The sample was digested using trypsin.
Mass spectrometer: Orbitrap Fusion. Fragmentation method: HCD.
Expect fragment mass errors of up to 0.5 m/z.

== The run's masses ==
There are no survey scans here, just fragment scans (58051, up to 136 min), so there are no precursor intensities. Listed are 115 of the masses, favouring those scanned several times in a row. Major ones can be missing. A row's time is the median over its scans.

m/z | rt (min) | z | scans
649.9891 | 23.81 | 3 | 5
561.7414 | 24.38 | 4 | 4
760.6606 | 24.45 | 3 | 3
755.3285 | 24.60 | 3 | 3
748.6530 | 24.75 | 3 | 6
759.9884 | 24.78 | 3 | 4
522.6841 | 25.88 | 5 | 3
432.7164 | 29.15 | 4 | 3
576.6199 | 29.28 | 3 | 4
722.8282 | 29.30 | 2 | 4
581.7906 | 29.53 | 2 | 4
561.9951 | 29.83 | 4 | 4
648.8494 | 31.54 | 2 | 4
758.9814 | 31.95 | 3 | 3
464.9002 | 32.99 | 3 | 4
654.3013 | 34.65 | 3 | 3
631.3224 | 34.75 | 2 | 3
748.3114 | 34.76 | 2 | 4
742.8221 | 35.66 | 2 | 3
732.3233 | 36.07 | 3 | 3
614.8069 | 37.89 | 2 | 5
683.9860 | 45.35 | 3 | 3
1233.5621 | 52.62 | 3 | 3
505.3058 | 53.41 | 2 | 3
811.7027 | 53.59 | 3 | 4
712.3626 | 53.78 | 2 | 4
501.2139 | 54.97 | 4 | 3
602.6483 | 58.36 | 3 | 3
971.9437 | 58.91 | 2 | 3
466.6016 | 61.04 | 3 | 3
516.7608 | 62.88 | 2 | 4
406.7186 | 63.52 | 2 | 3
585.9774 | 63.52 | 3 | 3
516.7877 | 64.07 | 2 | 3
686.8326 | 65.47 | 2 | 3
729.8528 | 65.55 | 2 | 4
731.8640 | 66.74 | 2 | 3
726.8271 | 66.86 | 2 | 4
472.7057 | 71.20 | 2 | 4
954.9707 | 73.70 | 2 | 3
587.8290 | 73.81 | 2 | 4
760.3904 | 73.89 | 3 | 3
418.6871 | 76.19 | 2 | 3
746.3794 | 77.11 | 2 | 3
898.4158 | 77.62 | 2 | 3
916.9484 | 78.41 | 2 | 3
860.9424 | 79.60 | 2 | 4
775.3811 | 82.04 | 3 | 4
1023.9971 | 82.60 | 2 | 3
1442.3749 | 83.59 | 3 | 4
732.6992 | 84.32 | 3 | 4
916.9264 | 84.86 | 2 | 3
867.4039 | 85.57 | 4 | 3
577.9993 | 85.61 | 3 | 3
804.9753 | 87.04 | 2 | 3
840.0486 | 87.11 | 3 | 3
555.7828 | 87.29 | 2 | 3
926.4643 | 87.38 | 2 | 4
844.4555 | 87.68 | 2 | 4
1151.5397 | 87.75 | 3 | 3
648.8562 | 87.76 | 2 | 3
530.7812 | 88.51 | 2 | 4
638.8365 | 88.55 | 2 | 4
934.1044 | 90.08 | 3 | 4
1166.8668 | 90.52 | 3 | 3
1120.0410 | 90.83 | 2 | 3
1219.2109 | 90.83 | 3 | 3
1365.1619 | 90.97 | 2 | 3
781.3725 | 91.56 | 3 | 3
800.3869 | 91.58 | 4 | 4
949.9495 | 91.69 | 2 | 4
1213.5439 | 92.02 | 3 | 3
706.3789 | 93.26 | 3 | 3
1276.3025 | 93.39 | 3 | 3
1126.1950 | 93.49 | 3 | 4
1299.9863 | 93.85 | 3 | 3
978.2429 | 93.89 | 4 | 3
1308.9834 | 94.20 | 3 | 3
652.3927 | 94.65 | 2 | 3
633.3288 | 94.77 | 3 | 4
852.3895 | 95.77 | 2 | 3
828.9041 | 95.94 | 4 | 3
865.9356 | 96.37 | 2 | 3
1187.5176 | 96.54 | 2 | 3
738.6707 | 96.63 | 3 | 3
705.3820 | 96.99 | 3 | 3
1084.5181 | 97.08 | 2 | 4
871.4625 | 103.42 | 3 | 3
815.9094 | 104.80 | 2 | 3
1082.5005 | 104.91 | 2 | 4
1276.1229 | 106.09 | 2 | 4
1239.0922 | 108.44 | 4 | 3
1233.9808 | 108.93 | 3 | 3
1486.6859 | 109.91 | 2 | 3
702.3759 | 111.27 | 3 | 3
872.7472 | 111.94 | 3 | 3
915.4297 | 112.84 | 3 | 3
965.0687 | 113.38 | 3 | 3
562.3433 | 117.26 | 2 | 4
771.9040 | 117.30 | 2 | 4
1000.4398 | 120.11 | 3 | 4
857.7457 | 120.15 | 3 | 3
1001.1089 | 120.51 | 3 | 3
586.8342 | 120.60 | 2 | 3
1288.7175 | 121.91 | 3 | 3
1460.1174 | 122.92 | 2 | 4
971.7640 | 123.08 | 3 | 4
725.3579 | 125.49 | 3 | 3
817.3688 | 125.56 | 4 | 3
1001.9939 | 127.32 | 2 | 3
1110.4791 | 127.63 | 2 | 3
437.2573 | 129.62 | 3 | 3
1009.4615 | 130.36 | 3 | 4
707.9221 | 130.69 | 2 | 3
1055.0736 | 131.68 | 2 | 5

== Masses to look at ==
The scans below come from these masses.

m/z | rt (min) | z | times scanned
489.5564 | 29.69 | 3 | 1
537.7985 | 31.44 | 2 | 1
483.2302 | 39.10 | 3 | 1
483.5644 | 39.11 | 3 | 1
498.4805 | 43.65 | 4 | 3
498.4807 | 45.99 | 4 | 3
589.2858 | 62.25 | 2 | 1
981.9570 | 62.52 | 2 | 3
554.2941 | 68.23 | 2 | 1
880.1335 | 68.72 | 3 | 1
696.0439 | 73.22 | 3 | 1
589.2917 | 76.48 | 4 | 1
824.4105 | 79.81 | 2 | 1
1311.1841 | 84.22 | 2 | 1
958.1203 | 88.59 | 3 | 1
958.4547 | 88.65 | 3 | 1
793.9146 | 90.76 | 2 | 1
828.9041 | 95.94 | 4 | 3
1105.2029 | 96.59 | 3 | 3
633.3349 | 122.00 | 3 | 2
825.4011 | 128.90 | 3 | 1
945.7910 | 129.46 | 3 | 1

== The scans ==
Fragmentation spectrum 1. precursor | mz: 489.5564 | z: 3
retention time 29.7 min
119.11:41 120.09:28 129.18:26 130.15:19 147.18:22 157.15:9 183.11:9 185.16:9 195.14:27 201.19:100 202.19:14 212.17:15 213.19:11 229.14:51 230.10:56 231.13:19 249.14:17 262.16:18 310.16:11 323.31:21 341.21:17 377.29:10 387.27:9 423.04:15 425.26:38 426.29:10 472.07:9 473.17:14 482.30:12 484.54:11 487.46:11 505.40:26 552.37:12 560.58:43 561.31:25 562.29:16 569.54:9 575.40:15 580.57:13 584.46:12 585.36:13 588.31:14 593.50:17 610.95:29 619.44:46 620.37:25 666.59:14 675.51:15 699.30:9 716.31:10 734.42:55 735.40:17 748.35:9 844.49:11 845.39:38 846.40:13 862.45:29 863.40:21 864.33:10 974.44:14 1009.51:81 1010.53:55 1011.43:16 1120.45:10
Marked peaks: 201.19 [a2+] | 1009.51 [y8+] | 1010.53 [y8+ 13C] | 734.42 [y6+] | 229.14 [b2+] | 619.44 [y5+] | 845.39 [y7-NH3+] | 425.26 [y3+] | 610.95 [y10-H2O++] | 862.45 [y7+] | 120.09 [imm F] | 129.18 [y1-H2O+] | 505.40 [y8++] | 620.37 [y5+ 13C] | 147.18 [y1+] | 262.16 [y2+] | 735.40 [y6+ 13C] | 562.29 [y4+] | 675.51 [y11-H2O++] | 588.31 [b5-NH3+] | 846.40 [y7-NH3+ 13C] | 310.16 [y5++] | 426.29 [y3+ 13C] | 569.54 [y9++]
Assignment: VETQFQN[+0.9840]GHYDK
Assignment confidence: secure, 99%

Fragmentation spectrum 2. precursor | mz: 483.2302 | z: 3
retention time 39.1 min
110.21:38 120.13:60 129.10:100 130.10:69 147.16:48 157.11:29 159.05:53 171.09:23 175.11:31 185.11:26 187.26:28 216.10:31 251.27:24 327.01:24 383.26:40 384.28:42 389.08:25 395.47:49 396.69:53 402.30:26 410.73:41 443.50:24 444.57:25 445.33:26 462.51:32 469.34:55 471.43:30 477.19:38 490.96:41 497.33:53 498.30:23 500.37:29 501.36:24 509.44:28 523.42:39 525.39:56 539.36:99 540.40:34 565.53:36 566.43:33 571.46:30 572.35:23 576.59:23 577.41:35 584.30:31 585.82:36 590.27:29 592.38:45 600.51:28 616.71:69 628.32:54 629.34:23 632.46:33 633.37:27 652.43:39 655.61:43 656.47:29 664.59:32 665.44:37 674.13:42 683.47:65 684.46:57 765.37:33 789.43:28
Marked peaks: 129.10 [a1+ or y1-H2O+] | 683.47 [b6+] | 628.32 [y6+] | 159.05 [imm W] | 497.33 [b5+] | 147.16 [y1+] | 384.28 [b4+] | 490.96 [b9++] | 410.73 [b7++] | 383.26 [y7++] | 110.21 [imm H] | 585.82 [b11++] | 765.37 [y7+] | 462.51 [b8++] | 498.30 [b5+ 13C] | 629.34 [y6+ 13C]
Assignment: RAVGIWHCGSCMK
Assignment confidence: probable, 90%

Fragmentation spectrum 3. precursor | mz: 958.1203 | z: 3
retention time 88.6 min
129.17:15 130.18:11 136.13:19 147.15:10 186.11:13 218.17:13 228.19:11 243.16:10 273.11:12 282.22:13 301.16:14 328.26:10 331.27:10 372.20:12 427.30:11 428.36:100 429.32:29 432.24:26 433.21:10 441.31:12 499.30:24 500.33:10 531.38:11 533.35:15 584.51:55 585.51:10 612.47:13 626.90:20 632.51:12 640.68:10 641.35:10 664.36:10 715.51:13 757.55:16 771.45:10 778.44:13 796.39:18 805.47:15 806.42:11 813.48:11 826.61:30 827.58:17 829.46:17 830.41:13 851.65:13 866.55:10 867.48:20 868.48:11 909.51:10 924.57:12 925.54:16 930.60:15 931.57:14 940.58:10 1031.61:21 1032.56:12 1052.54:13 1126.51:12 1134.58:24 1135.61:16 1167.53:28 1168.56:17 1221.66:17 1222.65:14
Marked peaks: 428.36 [y4+] | 584.51 [b11++] | 826.61 [b16++] | 429.32 [y4+ 13C] | 1167.53 [b11+] | 1134.58 [y11+] | 499.30 [y5+] | 1031.61 [y10+] | 867.48 [b8+] | 136.13 [imm Y] | 796.39 [b7+] | 1221.66 [y12+] | 829.46 [y8+] | 1168.56 [b11+ 13C] | 1135.61 [y11+ 13C] | 930.60 [y9+] | 129.17 [b2+ or y1-H2O+] | 1222.65 [y12+ 13C] | 1052.54 [b10+] | 218.17 [y2+] | 778.44 [b7-H2O+] | 612.47 [y6+] | 715.51 [y7+] | 372.20 [b4-H2O+] | 1032.56 [y10+ 13C] | 924.57 [b9+] | 868.48 [b8+ 13C] | 243.16 [b3+] | 147.15 [y1+] | 331.27 [y3+] | 500.33 [y5+ 13C]
Assignment: GANFDKYAGQDIVSNASCTTNCLAPLAK
Assignment confidence: probable, 90%

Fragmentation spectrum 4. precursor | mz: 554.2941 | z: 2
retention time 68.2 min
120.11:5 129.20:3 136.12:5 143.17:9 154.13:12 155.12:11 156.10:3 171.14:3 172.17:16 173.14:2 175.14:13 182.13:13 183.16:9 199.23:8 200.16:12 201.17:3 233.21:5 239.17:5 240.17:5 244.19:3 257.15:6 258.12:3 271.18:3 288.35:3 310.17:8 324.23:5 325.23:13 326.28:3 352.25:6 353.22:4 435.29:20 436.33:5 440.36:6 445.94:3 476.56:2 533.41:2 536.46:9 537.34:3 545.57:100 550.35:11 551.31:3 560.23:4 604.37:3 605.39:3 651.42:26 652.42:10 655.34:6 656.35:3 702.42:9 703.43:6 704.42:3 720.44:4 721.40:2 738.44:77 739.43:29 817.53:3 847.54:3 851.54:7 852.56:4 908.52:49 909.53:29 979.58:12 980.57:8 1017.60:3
Marked peaks: 545.57 [precursor-H2O++] | 738.44 [y6+] | 908.52 [y8+] | 739.43 [y6+ 13C] | 909.53 [y8+ 13C] | 651.42 [y5+] | 435.29 [y3+] | 172.17 [a2+] | 182.13 [b2-H2O+] | 175.14 [y1+] | 200.16 [b2+] | 979.58 [y9+] | 550.35 [y4+] | 652.42 [y5+ 13C] | 980.57 [y9+ 13C] | 851.54 [y7+] | 257.15 [b3+] | 352.25 [b4-H2O+] | 440.36 [b5-NH3+] | 655.34 [b7-H2O+] | 436.33 [y3+ 13C] | 120.11 [imm F] | 240.17 [b3-NH3+] | 239.17 [b3-H2O+] | 852.56 [y7+ 13C] | 720.44 [y6-H2O+] | 288.35 [y2+] | 551.31 [y4+ 13C] | 271.18 [y2-NH3+] | 533.41 [y4-NH3+]
Assignment: QAGLSTDFLR
Assignment confidence: secure, 99%

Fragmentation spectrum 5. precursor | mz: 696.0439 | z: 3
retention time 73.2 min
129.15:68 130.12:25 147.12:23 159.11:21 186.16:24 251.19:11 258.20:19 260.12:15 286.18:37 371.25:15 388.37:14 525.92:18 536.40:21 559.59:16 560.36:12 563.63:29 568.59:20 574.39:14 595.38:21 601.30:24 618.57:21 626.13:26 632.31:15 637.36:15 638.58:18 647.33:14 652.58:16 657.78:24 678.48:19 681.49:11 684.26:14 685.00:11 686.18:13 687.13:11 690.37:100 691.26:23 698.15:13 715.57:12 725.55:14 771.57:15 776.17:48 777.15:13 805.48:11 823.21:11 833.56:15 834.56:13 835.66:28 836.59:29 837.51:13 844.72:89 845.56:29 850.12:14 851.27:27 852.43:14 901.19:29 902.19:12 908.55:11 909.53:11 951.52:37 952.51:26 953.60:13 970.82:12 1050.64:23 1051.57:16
Marked peaks: 690.37 [precursor-H2O+++] | 844.72 [y15++] | 129.15 [y1-H2O+] | 776.17 [y14++] | 951.52 [y8+] | 286.18 [b3+] | 563.63 [y15+++] | 836.59 [y7+] | 901.19 [y16++] | 952.51 [y8+ 13C] | 626.13 [b12++] | 601.30 [y16+++] | 147.12 [y1+] | 1050.64 [y9+] | 536.40 [b5+] | 618.57 [y11++] | 568.59 [b11++] | 258.20 [a3+] | 525.92 [y9++] | 1051.57 [y9+ 13C] | 637.36 [b6+] | 833.56 [b8-H2O+] | 260.12 [y2+] | 371.25 [y3-NH3+ or a4+] | 725.55 [y13++] | 850.12 [b16++] | 388.37 [y3+] | 574.39 [y5+] | 837.51 [y7+ 13C] | 970.82 [b18++] | 908.55 [b9+]
Assignment: N[+0.9840]GIIHTTIGKVDFDADKLK
Assignment confidence: probable, 95%

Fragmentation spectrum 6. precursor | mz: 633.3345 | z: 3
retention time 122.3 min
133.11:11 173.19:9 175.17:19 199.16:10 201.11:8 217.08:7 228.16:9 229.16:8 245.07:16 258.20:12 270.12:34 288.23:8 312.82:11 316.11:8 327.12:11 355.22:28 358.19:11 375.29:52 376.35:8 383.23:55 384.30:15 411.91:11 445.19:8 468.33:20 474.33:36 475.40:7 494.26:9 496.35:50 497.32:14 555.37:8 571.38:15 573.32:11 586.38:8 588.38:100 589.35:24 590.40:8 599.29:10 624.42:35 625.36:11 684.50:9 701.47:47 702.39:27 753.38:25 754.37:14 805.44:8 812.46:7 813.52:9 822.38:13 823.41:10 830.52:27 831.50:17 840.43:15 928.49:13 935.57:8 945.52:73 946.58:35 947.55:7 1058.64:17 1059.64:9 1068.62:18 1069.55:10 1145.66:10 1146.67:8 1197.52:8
Marked peaks: 588.38 [y5+] | 945.52 [y8+] | 383.23 [b4+] | 375.29 [y3+] | 496.35 [b5+] | 701.47 [y6+] | 474.33 [y4+] | 946.58 [y8+ 13C] | 624.42 [b6+] | 270.12 [b3+] | 355.22 [a4+] | 830.52 [y7+] | 702.39 [y6+ 13C] | 753.38 [b7+] | 589.35 [y5+ 13C] | 468.33 [a5+ or b9-H2O++] | 175.17 [y1+] | 1068.62 [b10+] | 831.50 [y7+ 13C] | 1058.64 [y9+] | 840.43 [b8+] | 384.30 [b4+ 13C] | 571.38 [y5-NH3+] | 497.32 [b5+ 13C] | 754.37 [b7+ 13C] | 928.49 [y8-NH3+] | 573.32 [y10++] | 411.91 [b8-H2O++] | 358.19 [y3-NH3+] | 625.36 [b6+ 13C] | 599.29 [b11++] | 1145.66 [y10+] | 1069.55 [b10+ 13C] | 1059.64 [y9+ 13C] | 813.52 [y7-NH3+] | 684.50 [y6-NH3+] | 376.35 [y3+ 13C] | 288.23 [y2+] | 935.57 [b9-H2O+] | 1197.52 [b11+] | 1146.67 [y10+ 13C] | 812.46 [y7-H2O+] | 475.40 [y4+ 13C]
Assignment: PGDIIQESLDELNVSLR
Assignment confidence: secure, 99%

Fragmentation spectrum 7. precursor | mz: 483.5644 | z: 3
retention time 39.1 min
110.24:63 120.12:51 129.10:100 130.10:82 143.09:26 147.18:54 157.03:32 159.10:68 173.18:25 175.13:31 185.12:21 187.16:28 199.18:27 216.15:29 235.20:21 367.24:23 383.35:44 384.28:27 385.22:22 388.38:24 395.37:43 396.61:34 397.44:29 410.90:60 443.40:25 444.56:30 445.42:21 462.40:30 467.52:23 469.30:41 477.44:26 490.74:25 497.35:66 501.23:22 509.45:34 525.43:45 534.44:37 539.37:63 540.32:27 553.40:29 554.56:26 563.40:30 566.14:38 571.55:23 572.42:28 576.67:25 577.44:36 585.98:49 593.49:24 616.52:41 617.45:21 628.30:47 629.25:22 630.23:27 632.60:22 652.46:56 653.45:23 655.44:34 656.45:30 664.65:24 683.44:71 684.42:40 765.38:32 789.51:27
Marked peaks: 129.10 [a1+ or y1-H2O+] | 683.44 [b6+] | 159.10 [imm W] | 497.35 [b5+] | 110.24 [imm H] | 410.90 [b7++] | 147.18 [y1+] | 585.98 [b11++] | 628.30 [y6+] | 525.43 [y5+ or b10-H2O++] | 383.35 [y7++] | 684.42 [b6+ 13C] | 534.44 [b10++] | 765.38 [y7+] | 462.40 [b8++] | 477.44 [precursor-H2O+++] | 490.74 [b9++] | 367.24 [b4-NH3+] | 629.25 [y6+ 13C]
Assignment: RAVGIWHCGSCMK as its M+1 isotope
Assignment confidence: probable, 90%

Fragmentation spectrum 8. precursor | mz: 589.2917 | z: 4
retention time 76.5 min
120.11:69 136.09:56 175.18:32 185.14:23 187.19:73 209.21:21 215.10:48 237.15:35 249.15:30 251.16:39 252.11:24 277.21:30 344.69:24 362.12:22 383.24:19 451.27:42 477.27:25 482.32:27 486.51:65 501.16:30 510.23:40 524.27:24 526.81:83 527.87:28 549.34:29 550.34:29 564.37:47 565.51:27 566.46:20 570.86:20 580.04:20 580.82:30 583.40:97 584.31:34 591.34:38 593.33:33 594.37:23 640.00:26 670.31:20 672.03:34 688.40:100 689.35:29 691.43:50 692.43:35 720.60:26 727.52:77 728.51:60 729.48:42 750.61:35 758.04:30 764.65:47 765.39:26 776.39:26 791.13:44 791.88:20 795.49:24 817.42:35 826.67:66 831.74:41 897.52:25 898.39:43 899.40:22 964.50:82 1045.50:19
Marked peaks: 727.52 [y5+] | 120.11 [imm F] | 826.67 [y6+] | 136.09 [imm Y] | 764.65 [b14++] | 564.37 [y4+] | 451.27 [y3+] | 831.74 [y14++] | 510.23 [b14+++] | 237.15 [b2+] | 672.03 [y11++ or b12++] | 593.33 [b5+] | 175.18 [y1+] | 758.04 [y13++] | 897.52 [y7+] | 209.21 [a2+]
Assignment: HVEVQVFGDHHGNAVYLFER as its M+1 isotope
Assignment confidence: probable, 90%

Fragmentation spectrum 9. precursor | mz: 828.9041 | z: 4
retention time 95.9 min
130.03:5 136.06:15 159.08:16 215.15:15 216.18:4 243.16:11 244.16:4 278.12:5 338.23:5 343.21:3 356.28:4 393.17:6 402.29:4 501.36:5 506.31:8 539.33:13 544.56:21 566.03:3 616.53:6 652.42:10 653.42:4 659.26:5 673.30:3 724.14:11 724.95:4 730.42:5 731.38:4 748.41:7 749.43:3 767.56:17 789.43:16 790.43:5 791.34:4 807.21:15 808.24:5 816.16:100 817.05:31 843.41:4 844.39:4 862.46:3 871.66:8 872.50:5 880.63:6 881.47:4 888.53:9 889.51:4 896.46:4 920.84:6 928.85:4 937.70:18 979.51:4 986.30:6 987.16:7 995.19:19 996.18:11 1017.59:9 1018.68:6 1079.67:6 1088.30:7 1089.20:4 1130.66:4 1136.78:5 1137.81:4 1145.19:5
Marked peaks: 816.16 [y14++] | 544.56 [y14+++] | 995.19 [y17++] | 937.70 [y16++] | 767.56 [y13++] | 789.43 [y6+] | 159.08 [imm W] | 136.06 [imm Y] | 215.15 [a2+] | 807.21 [y14-H2O++] | 539.33 [y4+] | 243.16 [b2+] | 724.14 [y12++] | 652.42 [y5+] | 1017.59 [y8+] | 888.53 [y7+] | 748.41 [b6+] | 1088.30 [y18++] | 1018.68 [y8+ 13C] | 880.63 [y15++] | 790.43 [y6+ 13C] | 1145.19 [y19++] | 501.36 [b4-H2O+] | 338.23 [b3-H2O+] | 730.42 [b6-H2O+] | 653.42 [y5+ 13C] | 356.28 [b3+] | 844.39 [b7-NH3+] | 402.29 [y3+] | 889.51 [y7+ 13C] | 843.41 [b7-H2O+] | 1130.66 [y9+] | 749.43 [b6+ 13C]
Assignment: EILYNDIYNWDNEPSTNTLEVHIHNLR
Assignment confidence: secure, 99%

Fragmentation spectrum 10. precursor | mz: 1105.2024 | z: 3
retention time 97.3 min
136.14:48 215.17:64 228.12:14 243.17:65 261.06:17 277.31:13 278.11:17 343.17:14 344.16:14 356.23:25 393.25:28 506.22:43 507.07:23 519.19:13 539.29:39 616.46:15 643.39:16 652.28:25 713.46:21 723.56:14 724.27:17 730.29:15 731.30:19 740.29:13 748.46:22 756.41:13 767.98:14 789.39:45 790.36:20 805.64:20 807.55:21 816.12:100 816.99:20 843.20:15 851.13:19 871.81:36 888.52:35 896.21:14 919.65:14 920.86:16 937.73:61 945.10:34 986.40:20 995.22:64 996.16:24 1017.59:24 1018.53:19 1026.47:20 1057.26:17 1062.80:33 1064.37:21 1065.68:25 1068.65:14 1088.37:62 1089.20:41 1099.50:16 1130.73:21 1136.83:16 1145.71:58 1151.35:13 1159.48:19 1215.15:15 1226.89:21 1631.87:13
Compared with scan 9, this peptide measures about 1.00 Da heavier. Shared peaks include scan 9's y7+, y8+, y9+, y13++, y14++, y16++, y17++ and y18++.
Marked peaks: 816.12 [y14++] | 243.17 [b2+] | 215.17 [a2+] | 995.22 [y17++] | 1088.37 [y18++] | 937.73 [y16++] | 1145.71 [y19++] | 136.14 [imm Y] | 789.39 [y6+] | 539.29 [y4+] | 888.52 [y7+] | 652.28 [y5+] | 356.23 [b3+] | 1017.59 [y8+] | 748.46 [b6+] | 1130.73 [y9+] | 1226.89 [y20++] | 807.55 [y14-H2O++] | 790.36 [y6+ 13C] | 731.30 [b6-NH3+] | 1018.53 [y8+ 13C] | 1099.50 [precursor-H2O+++] | 730.29 [b6-H2O+] | 616.46 [y10++] | 767.98 [y13++] | 1631.87 [y14+] | 519.19 [b4+]
Assignment: EILYNDIYNWDNEPSTN[+0.9840]TLEVHIHNLR
Assignment confidence: favoured, 80%
Not ruled out: EILYNDIYNWDNEPSTNTLEVHIHNLR as its M+1 isotope - outside chance, 10%
Either deamidation, or the instrument picked a heavier isotope.

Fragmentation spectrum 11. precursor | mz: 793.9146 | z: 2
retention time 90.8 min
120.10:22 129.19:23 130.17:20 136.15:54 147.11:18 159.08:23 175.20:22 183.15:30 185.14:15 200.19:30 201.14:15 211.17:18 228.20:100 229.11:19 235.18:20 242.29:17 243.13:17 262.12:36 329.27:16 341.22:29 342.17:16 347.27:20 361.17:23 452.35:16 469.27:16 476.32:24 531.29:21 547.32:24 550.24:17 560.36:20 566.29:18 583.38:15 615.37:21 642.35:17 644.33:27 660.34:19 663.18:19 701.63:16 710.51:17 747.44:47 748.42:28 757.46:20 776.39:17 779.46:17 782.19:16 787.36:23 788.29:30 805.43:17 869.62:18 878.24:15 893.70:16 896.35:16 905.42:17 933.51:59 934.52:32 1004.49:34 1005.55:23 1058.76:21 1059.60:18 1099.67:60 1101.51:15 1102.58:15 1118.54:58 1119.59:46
Marked peaks: 228.20 [b2+] | 933.51 [y8+] | 1118.54 [y10+] | 747.44 [y7+] | 1119.59 [y10+ 13C] | 1004.49 [y9+] | 934.52 [y8+ 13C] | 200.19 [a2+] | 341.22 [b3+] | 748.42 [y7+ 13C] | 476.32 [y4+] | 547.32 [y5+] | 159.08 [imm W] | 1005.55 [y9+ 13C] | 129.19 [y1-H2O+] | 347.27 [y3+] | 660.34 [y6+] | 211.17 [b2-NH3+] | 566.29 [b5-NH3+] | 147.11 [y1+] | 642.35 [y6-H2O+] | 329.27 [y3-H2O+] | 469.27 [b4+] | 452.35 [b4-NH3+] | 583.38 [b5+] | 1101.51 [y10-NH3+]
Assignment: LNLQNAWSLAEAEK
Assignment confidence: secure, 99%

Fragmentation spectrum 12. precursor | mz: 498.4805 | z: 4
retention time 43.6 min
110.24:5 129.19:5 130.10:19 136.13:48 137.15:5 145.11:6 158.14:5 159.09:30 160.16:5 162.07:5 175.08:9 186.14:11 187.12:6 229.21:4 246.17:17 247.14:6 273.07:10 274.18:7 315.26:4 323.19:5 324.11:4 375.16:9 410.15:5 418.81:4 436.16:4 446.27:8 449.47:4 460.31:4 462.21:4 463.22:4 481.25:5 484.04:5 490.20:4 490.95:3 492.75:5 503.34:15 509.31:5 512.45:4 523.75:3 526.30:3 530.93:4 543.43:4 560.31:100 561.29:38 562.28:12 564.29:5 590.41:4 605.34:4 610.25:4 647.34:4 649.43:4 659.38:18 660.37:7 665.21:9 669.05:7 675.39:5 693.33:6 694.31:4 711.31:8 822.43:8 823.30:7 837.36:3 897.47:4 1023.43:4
Marked peaks: 560.31 [y6+] | 136.13 [imm Y] | 561.29 [y6+ 13C] | 159.09 [imm W] | 659.38 [y7+] | 246.17 [y2+] | 503.34 [y5+] | 186.14 [b2+] | 175.08 [y1+] | 375.16 [y3+] | 822.43 [y8+] | 446.27 [y4+] | 711.31 [b7+] | 660.37 [y7+ 13C] | 693.33 [b7-H2O+] | 323.19 [b3+] | 162.07 [b3++] | 481.25 [b5+] | 110.24 [imm H] | 492.75 [b9++] | 410.15 [b4+] | 463.22 [b5-H2O+] | 610.25 [b6+] | 897.47 [b8+] | 1023.43 [b10-H2O+]
Assignment: NAHSAT[+27.9949]TWSGQYVGGAEAR
Assignment confidence: uncertain, 45%
Not ruled out: NAHSATT[+27.9949]WSGQYVGGAEAR - outside chance, 30%; NAHS[+27.9949]ATTWSGQYVGGAEAR - outside chance, 10%
The fragments leave the site open.

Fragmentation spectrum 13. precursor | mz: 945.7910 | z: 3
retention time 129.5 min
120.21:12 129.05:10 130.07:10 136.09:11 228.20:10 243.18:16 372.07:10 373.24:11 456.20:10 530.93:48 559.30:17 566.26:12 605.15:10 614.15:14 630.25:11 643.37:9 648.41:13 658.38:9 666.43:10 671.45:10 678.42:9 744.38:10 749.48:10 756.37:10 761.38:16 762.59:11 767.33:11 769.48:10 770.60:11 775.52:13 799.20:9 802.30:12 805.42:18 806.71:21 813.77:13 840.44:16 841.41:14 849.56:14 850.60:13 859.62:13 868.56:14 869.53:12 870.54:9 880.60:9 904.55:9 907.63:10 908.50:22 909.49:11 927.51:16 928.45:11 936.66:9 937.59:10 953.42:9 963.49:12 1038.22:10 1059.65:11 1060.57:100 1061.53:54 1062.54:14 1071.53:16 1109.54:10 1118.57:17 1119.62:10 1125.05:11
Marked peaks: 1060.57 [y12+] | 1061.53 [y12+ 13C] | 530.93 [y12++] | 908.50 [b7+] | 1118.57 [b9+] | 761.38 [b6+] | 243.18 [b2+] | 849.56 [y9+] | 859.62 [y19++] | 648.41 [b5+] | 963.49 [y11+] | 566.26 [y6+] | 120.21 [imm F] | 909.49 [b7+ 13C] | 767.33 [y17++] | 1119.62 [b9+ 13C] | 1038.22 [y22++]
Assignment: EIFEELFPLPSAAECVPGGPSVACSSAK
Assignment confidence: probable, 90%

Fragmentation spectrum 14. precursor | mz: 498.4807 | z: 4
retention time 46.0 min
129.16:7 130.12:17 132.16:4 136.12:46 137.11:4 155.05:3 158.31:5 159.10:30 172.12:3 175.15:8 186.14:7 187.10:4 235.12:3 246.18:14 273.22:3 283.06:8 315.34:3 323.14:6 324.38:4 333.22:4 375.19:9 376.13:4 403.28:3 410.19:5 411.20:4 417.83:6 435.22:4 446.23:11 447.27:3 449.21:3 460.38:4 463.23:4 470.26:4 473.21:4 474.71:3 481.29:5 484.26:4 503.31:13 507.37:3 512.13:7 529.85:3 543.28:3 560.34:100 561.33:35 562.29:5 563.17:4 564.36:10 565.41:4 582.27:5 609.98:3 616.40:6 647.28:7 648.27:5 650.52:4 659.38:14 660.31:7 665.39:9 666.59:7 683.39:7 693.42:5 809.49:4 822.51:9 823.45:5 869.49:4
Marked peaks: 560.34 [y6+] | 136.12 [imm Y] | 561.33 [y6+ 13C] | 159.10 [imm W] | 659.38 [y7+] | 246.18 [y2+] | 503.31 [y5+] | 446.23 [y4+] | 564.36 [b6-H2O+] | 375.19 [y3+] | 822.51 [y8+] | 665.39 [b7-H2O+] | 175.15 [y1+] | 660.31 [y7+ 13C] | 186.14 [b2+] | 683.39 [b7+] | 323.14 [b3+] | 823.45 [y8+ 13C] | 582.27 [b6+] | 481.29 [b5+] | 410.19 [b4+] | 463.23 [b5-H2O+] | 869.49 [b8+] | 565.41 [b6-H2O+ 13C] | 447.27 [y4+ 13C] | 543.28 [y6-NH3+]
Assignment: NAHSATTWS[+27.9949]GQYVGGAEAR
Assignment confidence: favoured, 80%

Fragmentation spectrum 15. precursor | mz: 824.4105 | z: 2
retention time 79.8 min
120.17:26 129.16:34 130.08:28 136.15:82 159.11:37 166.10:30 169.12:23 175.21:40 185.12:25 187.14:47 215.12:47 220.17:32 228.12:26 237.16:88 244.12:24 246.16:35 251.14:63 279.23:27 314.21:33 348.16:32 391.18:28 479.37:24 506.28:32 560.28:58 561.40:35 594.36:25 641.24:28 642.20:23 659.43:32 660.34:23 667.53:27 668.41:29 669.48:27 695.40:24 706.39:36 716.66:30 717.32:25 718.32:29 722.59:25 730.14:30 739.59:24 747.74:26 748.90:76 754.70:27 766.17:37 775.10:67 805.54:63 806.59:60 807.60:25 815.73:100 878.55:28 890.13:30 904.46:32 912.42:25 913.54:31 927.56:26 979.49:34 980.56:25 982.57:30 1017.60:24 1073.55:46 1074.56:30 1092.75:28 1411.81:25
Marked peaks: 815.73 [precursor-H2O++] | 237.16 [b2+] | 775.10 [y14++] | 175.21 [y1+] | 706.39 [y6+] | 979.49 [y9+] | 878.55 [y8+] | 641.24 [a6+] | 1092.75 [y10+] | 120.17 [imm F] | 1411.81 [y13+] | 980.56 [y9+ 13C]
Assignment: VHSECLTGDALFSLR
Assignment confidence: probable, 90%

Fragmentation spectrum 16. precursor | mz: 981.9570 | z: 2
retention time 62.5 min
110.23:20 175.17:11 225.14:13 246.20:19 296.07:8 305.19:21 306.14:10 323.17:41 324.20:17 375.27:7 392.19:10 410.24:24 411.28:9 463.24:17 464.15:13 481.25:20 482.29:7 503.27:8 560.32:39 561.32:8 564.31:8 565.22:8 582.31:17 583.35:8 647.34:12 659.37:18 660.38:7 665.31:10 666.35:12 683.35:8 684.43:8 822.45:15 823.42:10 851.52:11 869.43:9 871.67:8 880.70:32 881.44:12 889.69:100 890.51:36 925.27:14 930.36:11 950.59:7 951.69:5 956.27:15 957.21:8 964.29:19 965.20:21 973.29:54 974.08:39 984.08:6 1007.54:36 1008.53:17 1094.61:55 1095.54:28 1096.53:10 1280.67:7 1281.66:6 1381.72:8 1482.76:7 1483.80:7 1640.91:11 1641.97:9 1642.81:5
Marked peaks: 889.69 [y17++] | 1094.61 [y11+] | 973.29 [precursor-H2O++] | 323.17 [b3+] | 560.32 [y6+] | 1007.54 [y10+] | 880.70 [y17-H2O++] | 1095.54 [y11+ 13C] | 410.24 [b4+] | 305.19 [b3-H2O+] | 110.23 [imm H] | 481.25 [b5+] | 246.20 [y2+] | 659.37 [y7+] | 1008.53 [y10+ 13C] | 463.24 [b5-H2O+] | 582.31 [b6+] | 822.45 [y8+] | 925.27 [y18++] | 666.35 [b7-NH3+] | 175.17 [y1+] | 851.52 [b8-H2O+] | 1640.91 [y16+] | 665.31 [b7-H2O+] | 392.19 [b4-H2O+] | 823.42 [y8+ 13C] | 1641.97 [y16+ 13C] | 869.43 [b8+] | 411.28 [b4+ 13C] | 564.31 [b6-H2O+] | 683.35 [b7+] | 1381.72 [y13+] | 561.32 [y6+ 13C] | 503.27 [y5+] | 583.35 [b6+ 13C] | 1280.67 [y12+] | 482.29 [b5+ 13C] | 375.27 [y3+] | 950.59 [y9+] | 1482.76 [y14+] | 1483.80 [y14+ 13C] | 660.38 [y7+ 13C] | 1281.66 [y12+ 13C]
Assignment: NAHSATTWSGQYVGGAEAR
Assignment confidence: secure, 99%

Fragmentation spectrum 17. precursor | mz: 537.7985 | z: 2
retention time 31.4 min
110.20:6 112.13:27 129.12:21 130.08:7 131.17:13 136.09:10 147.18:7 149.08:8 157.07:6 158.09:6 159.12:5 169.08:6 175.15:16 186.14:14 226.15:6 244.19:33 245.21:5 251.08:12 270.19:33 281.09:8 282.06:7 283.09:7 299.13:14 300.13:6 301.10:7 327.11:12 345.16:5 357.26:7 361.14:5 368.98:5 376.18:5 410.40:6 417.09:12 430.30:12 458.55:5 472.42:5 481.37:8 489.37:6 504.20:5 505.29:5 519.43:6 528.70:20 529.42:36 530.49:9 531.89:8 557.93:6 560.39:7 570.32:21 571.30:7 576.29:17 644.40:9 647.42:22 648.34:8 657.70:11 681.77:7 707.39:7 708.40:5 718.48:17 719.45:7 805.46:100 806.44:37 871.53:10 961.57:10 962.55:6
Marked peaks: 805.46 [y7+] | 806.44 [y7+ 13C] | 270.19 [b2+] | 129.12 [a1+] | 528.70 [precursor-H2O++] | 718.48 [y6+] | 175.15 [y1+] | 430.30 [a4+] | 357.26 [b3+] | 719.45 [y6+ 13C] | 157.07 [y1-H2O+] | 504.20 [y4+]
Assignment: RISTLDVDR
Assignment confidence: outside chance, 35%

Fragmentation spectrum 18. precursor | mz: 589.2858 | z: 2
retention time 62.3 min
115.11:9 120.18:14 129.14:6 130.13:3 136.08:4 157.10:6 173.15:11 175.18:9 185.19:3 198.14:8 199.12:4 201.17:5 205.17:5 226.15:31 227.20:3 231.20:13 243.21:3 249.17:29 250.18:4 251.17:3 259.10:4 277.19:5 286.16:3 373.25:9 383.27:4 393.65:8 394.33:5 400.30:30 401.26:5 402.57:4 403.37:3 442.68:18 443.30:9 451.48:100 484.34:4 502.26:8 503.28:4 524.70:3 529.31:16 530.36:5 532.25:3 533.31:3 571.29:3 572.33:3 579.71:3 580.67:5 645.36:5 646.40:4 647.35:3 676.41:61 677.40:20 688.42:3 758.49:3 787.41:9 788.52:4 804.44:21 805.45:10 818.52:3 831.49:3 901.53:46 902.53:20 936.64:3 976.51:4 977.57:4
Marked peaks: 451.48 [y7++] | 676.41 [y5+] | 901.53 [y7+] | 400.30 [y3+] | 249.17 [a2+] | 804.44 [y6+] | 677.40 [y5+ 13C] | 902.53 [y7+ 13C] | 529.31 [y4+] | 120.18 [imm F] | 805.45 [y6+ 13C] | 787.41 [y6-NH3+] | 175.18 [y1+] | 502.26 [b4+] | 157.10 [y1-H2O+] | 401.26 [y3+ 13C] | 277.19 [b2+] | 530.36 [y4+ 13C] | 383.27 [y3-NH3+] | 484.34 [b4-H2O+] | 259.10 [b2-H2O+] | 788.52 [y6-NH3+ 13C] | 286.16 [y2-NH3+]
Assignment: EFPQFEPQR
Assignment confidence: secure, 99%

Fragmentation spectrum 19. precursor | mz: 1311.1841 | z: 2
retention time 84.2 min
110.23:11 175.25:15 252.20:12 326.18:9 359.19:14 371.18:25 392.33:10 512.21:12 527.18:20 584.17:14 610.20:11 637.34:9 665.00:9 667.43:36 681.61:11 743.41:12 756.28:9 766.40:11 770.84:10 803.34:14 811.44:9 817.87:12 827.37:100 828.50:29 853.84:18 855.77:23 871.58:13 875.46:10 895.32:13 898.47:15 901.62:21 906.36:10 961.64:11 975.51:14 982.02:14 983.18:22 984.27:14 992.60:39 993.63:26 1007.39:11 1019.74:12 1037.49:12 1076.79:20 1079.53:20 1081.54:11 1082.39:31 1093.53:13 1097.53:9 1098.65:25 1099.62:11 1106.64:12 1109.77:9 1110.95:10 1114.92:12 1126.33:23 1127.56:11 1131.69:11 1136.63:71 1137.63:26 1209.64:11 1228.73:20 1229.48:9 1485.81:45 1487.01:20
Marked peaks: 827.37 [b8+] | 1136.63 [b11+] | 1485.81 [y13+] | 828.50 [b8+ 13C] | 1137.63 [b11+ 13C] | 371.18 [b3+] | 1126.33 [y21++] | 901.62 [y8+] | 1487.01 [y13+ 13C] | 527.18 [b5+] | 1076.79 [y20++] | 175.25 [y1+] | 975.51 [b18++] | 584.17 [b6+] | 359.19 [y3+] | 1019.74 [y18++] | 743.41 [y13++] | 1037.49 [b10+] | 906.36 [b9-H2O+]
Assignment: [-17.0265]-QMQVGGKDPLVPEENDKTTVIALR
Assignment confidence: secure, 99%

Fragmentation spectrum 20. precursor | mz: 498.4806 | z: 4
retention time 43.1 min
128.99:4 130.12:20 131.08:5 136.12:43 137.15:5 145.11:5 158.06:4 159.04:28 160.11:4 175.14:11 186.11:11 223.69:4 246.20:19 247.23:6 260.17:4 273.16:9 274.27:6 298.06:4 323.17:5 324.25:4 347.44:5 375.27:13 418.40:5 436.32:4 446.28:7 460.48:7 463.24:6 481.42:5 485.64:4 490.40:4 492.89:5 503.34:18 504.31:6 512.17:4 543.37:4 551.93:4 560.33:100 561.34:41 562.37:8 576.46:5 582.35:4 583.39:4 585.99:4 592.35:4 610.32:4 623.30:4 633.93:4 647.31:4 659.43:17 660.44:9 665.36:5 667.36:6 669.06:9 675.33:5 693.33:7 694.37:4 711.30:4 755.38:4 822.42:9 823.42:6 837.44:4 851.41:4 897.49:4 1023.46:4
Relative to scan 16, the neutral mass is about 27.99 Da heavier. Recurring here: scan 16's b3+, y1+, y2+, y3+, y5+, y6+, y7+ and y8+. Moved by the same mass: scan 16's b6+ to 610.32, b7+ to 711.30, b8+ to 897.49.
Marked peaks: 560.33 [y6+] | 136.12 [imm Y] | 561.34 [y6+ 13C] | 159.04 [imm W] | 246.20 [y2+] | 503.34 [y5+] | 659.43 [y7+] | 375.27 [y3+] | 175.14 [y1+] | 186.11 [b2+] | 822.42 [y8+] | 660.44 [y7+ 13C] | 446.28 [y4+] | 693.33 [b7-H2O+] | 823.42 [y8+ 13C] | 463.24 [b5-H2O+] | 323.17 [b3+] | 492.89 [b9++] | 223.69 [y4++] | 592.35 [b6-H2O+] | 711.30 [b7+] | 1023.46 [b10-H2O+] | 897.49 [b8+] | 610.32 [b6+]
Assignment: NAHSAT[+27.9949]TWSGQYVGGAEAR
Assignment confidence: uncertain, 55%
Not ruled out: NAHSATT[+27.9949]WSGQYVGGAEAR - outside chance, 20%; NAHS[+27.9949]ATTWSGQYVGGAEAR - outside chance, 10%
The fragments leave the site open.

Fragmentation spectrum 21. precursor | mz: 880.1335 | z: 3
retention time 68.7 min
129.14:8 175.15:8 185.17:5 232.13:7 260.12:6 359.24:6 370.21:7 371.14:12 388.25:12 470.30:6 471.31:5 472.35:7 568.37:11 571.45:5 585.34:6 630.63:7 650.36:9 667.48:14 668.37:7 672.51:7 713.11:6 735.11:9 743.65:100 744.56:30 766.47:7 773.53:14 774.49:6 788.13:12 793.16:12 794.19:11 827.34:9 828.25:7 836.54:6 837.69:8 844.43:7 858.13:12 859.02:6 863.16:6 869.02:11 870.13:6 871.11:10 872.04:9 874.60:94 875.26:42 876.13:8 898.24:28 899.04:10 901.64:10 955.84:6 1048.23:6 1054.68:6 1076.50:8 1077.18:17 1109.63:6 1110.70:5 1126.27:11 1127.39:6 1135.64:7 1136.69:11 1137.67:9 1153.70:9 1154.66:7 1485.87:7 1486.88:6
Compared with scan 19, the neutral mass is about 17.03 Da heavier. Recurring here: scan 19's y1+, y3+, y8+, y13+, y13++, y20++ and y21++. Moved by the same mass: scan 19's b3+ to 388.25, b8+ to 844.43, b10+ to 1054.68, b11+ to 1153.70.
Marked peaks: 743.65 [y13++] | 874.60 [precursor-H2O+++] | 898.24 [y16++] | 773.53 [y7+] | 793.16 [y14++] | 388.25 [b3+] | 371.14 [b3-NH3+] | 1126.27 [y21++] | 1136.69 [b11-NH3+] | 901.64 [y8+] | 1137.67 [b11-NH3+ 13C] | 1153.70 [b11+] | 827.34 [b8-NH3+] | 837.69 [y23+++] | 175.15 [y1+] | 1076.50 [y20++] | 630.63 [y11++] | 1135.64 [b11-H2O+] | 232.13 [a2+] | 672.51 [y6+] | 1485.87 [y13+] | 370.21 [b3-H2O+] | 1154.66 [b11+ 13C] | 472.35 [y4+] | 844.43 [b8+] | 1486.88 [y13+ 13C] | 470.30 [b4-NH3+] | 955.84 [y17++] | 359.24 [y3+] | 1054.68 [b10+] | 1048.23 [y19++] | 774.49 [y7+ 13C] | 260.12 [b2+] | 571.45 [y5+]
Assignment: QMQVGGKDPLVPEENDKTTVIALR
Assignment confidence: secure, 99%

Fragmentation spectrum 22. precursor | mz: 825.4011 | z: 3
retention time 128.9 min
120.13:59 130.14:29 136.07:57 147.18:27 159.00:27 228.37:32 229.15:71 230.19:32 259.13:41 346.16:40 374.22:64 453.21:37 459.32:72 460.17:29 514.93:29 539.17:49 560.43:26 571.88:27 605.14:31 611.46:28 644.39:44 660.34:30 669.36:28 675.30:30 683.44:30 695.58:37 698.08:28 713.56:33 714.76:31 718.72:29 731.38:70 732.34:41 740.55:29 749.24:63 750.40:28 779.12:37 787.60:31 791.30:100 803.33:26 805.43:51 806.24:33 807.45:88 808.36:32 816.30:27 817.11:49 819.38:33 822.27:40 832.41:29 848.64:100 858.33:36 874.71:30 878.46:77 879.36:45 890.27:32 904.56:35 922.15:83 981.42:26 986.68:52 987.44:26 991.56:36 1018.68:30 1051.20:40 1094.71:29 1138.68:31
Marked peaks: 791.30 [y16++] | 848.64 [y17++] | 922.15 [y18++] | 878.46 [y9+] | 459.32 [y5+] | 731.38 [y8+] | 374.22 [b3+] | 120.13 [imm F] | 136.07 [imm Y] | 986.68 [y19++] | 879.36 [y9+ 13C] | 644.39 [y7+] | 732.34 [y8+ 13C] | 346.16 [a3+] | 1051.20 [y20++] | 991.56 [y10+] | 819.38 [precursor-H2O+++] | 1138.68 [y11+] | 460.17 [y5+ 13C] | 130.14 [y1-NH3+] | 147.18 [y1+]
Assignment: [-17.0265]-QYVEEFDGNIASFIFSGKPGTGK
Assignment confidence: secure, 99%

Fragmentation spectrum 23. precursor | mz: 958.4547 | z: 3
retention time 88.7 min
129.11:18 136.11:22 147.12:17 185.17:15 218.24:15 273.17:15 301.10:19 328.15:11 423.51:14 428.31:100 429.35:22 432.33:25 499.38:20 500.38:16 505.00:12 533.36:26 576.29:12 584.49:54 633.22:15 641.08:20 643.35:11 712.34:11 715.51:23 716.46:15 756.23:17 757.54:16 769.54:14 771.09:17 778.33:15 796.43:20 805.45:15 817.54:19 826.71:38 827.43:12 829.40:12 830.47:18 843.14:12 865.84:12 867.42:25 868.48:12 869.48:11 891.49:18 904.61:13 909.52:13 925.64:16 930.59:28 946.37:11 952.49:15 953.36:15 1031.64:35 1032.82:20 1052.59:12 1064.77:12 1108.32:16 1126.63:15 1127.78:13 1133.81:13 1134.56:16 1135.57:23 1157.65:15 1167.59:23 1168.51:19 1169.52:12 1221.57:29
Compared with scan 3, the neutral mass is about 1.00 Da heavier. Shared peaks include scan 3's y2+, y4+, y5+, y7+, y9+, y10+, y11+ and y12+.
Marked peaks: 428.31 [y4+] | 584.49 [b11++] | 826.71 [b16++] | 1031.64 [y10+] | 1221.57 [y12+] | 930.59 [y9+] | 867.42 [b8+] | 1167.59 [b11+] | 715.51 [y7+] | 429.35 [y4+ 13C] | 136.11 [imm Y] | 1032.82 [y10+ 13C] | 796.43 [b7+] | 499.38 [y5+] | 641.08 [b12++] | 1168.51 [b11+ 13C] | 129.11 [b2+] | 147.12 [y1+] | 1134.56 [y11+] | 218.24 [y2+] | 952.49 [precursor-H2O+++] | 868.48 [b8+ 13C] | 1052.59 [b10+]
Assignment: GANFDKYAGQDIVSN[+0.9840]ASCTTNCLAPLAK
Assignment confidence: favoured, 65%
Not ruled out: GANFDKYAGQDIVSNASCTTNCLAPLAK as its M+1 isotope - outside chance, 10%

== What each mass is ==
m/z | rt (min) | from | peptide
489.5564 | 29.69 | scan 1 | VETQFQN[+0.9840]GHYDK
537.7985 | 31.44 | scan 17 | RISTLDVDR (only a guess)
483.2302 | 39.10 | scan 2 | RAVGIWHCGSCMK
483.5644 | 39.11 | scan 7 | RAVGIWHCGSCMK as its M+1 isotope
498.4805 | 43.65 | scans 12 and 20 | NAHSAT[+27.9949]TWSGQYVGGAEAR (site uncertain)
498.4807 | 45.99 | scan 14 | NAHSATTWS[+27.9949]GQYVGGAEAR (uncertain)
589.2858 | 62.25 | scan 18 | EFPQFEPQR
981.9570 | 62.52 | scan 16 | NAHSATTWSGQYVGGAEAR
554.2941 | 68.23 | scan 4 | QAGLSTDFLR
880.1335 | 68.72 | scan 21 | QMQVGGKDPLVPEENDKTTVIALR
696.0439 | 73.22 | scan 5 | N[+0.9840]GIIHTTIGKVDFDADKLK
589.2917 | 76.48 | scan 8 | HVEVQVFGDHHGNAVYLFER as its M+1 isotope
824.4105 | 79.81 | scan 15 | VHSECLTGDALFSLR
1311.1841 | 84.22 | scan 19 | [-17.0265]-QMQVGGKDPLVPEENDKTTVIALR
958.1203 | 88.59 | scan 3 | GANFDKYAGQDIVSNASCTTNCLAPLAK
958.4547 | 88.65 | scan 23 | GANFDKYAGQDIVSN[+0.9840]ASCTTNCLAPLAK (uncertain)
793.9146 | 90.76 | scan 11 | LNLQNAWSLAEAEK
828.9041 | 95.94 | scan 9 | EILYNDIYNWDNEPSTNTLEVHIHNLR
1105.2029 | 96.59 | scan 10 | EILYNDIYNWDNEPSTN[+0.9840]TLEVHIHNLR (uncertain)
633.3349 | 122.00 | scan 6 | PGDIIQESLDELNVSLR
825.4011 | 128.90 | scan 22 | [-17.0265]-QYVEEFDGNIASFIFSGKPGTGK
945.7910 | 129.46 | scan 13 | EIFEELFPLPSAAECVPGGPSVACSSAK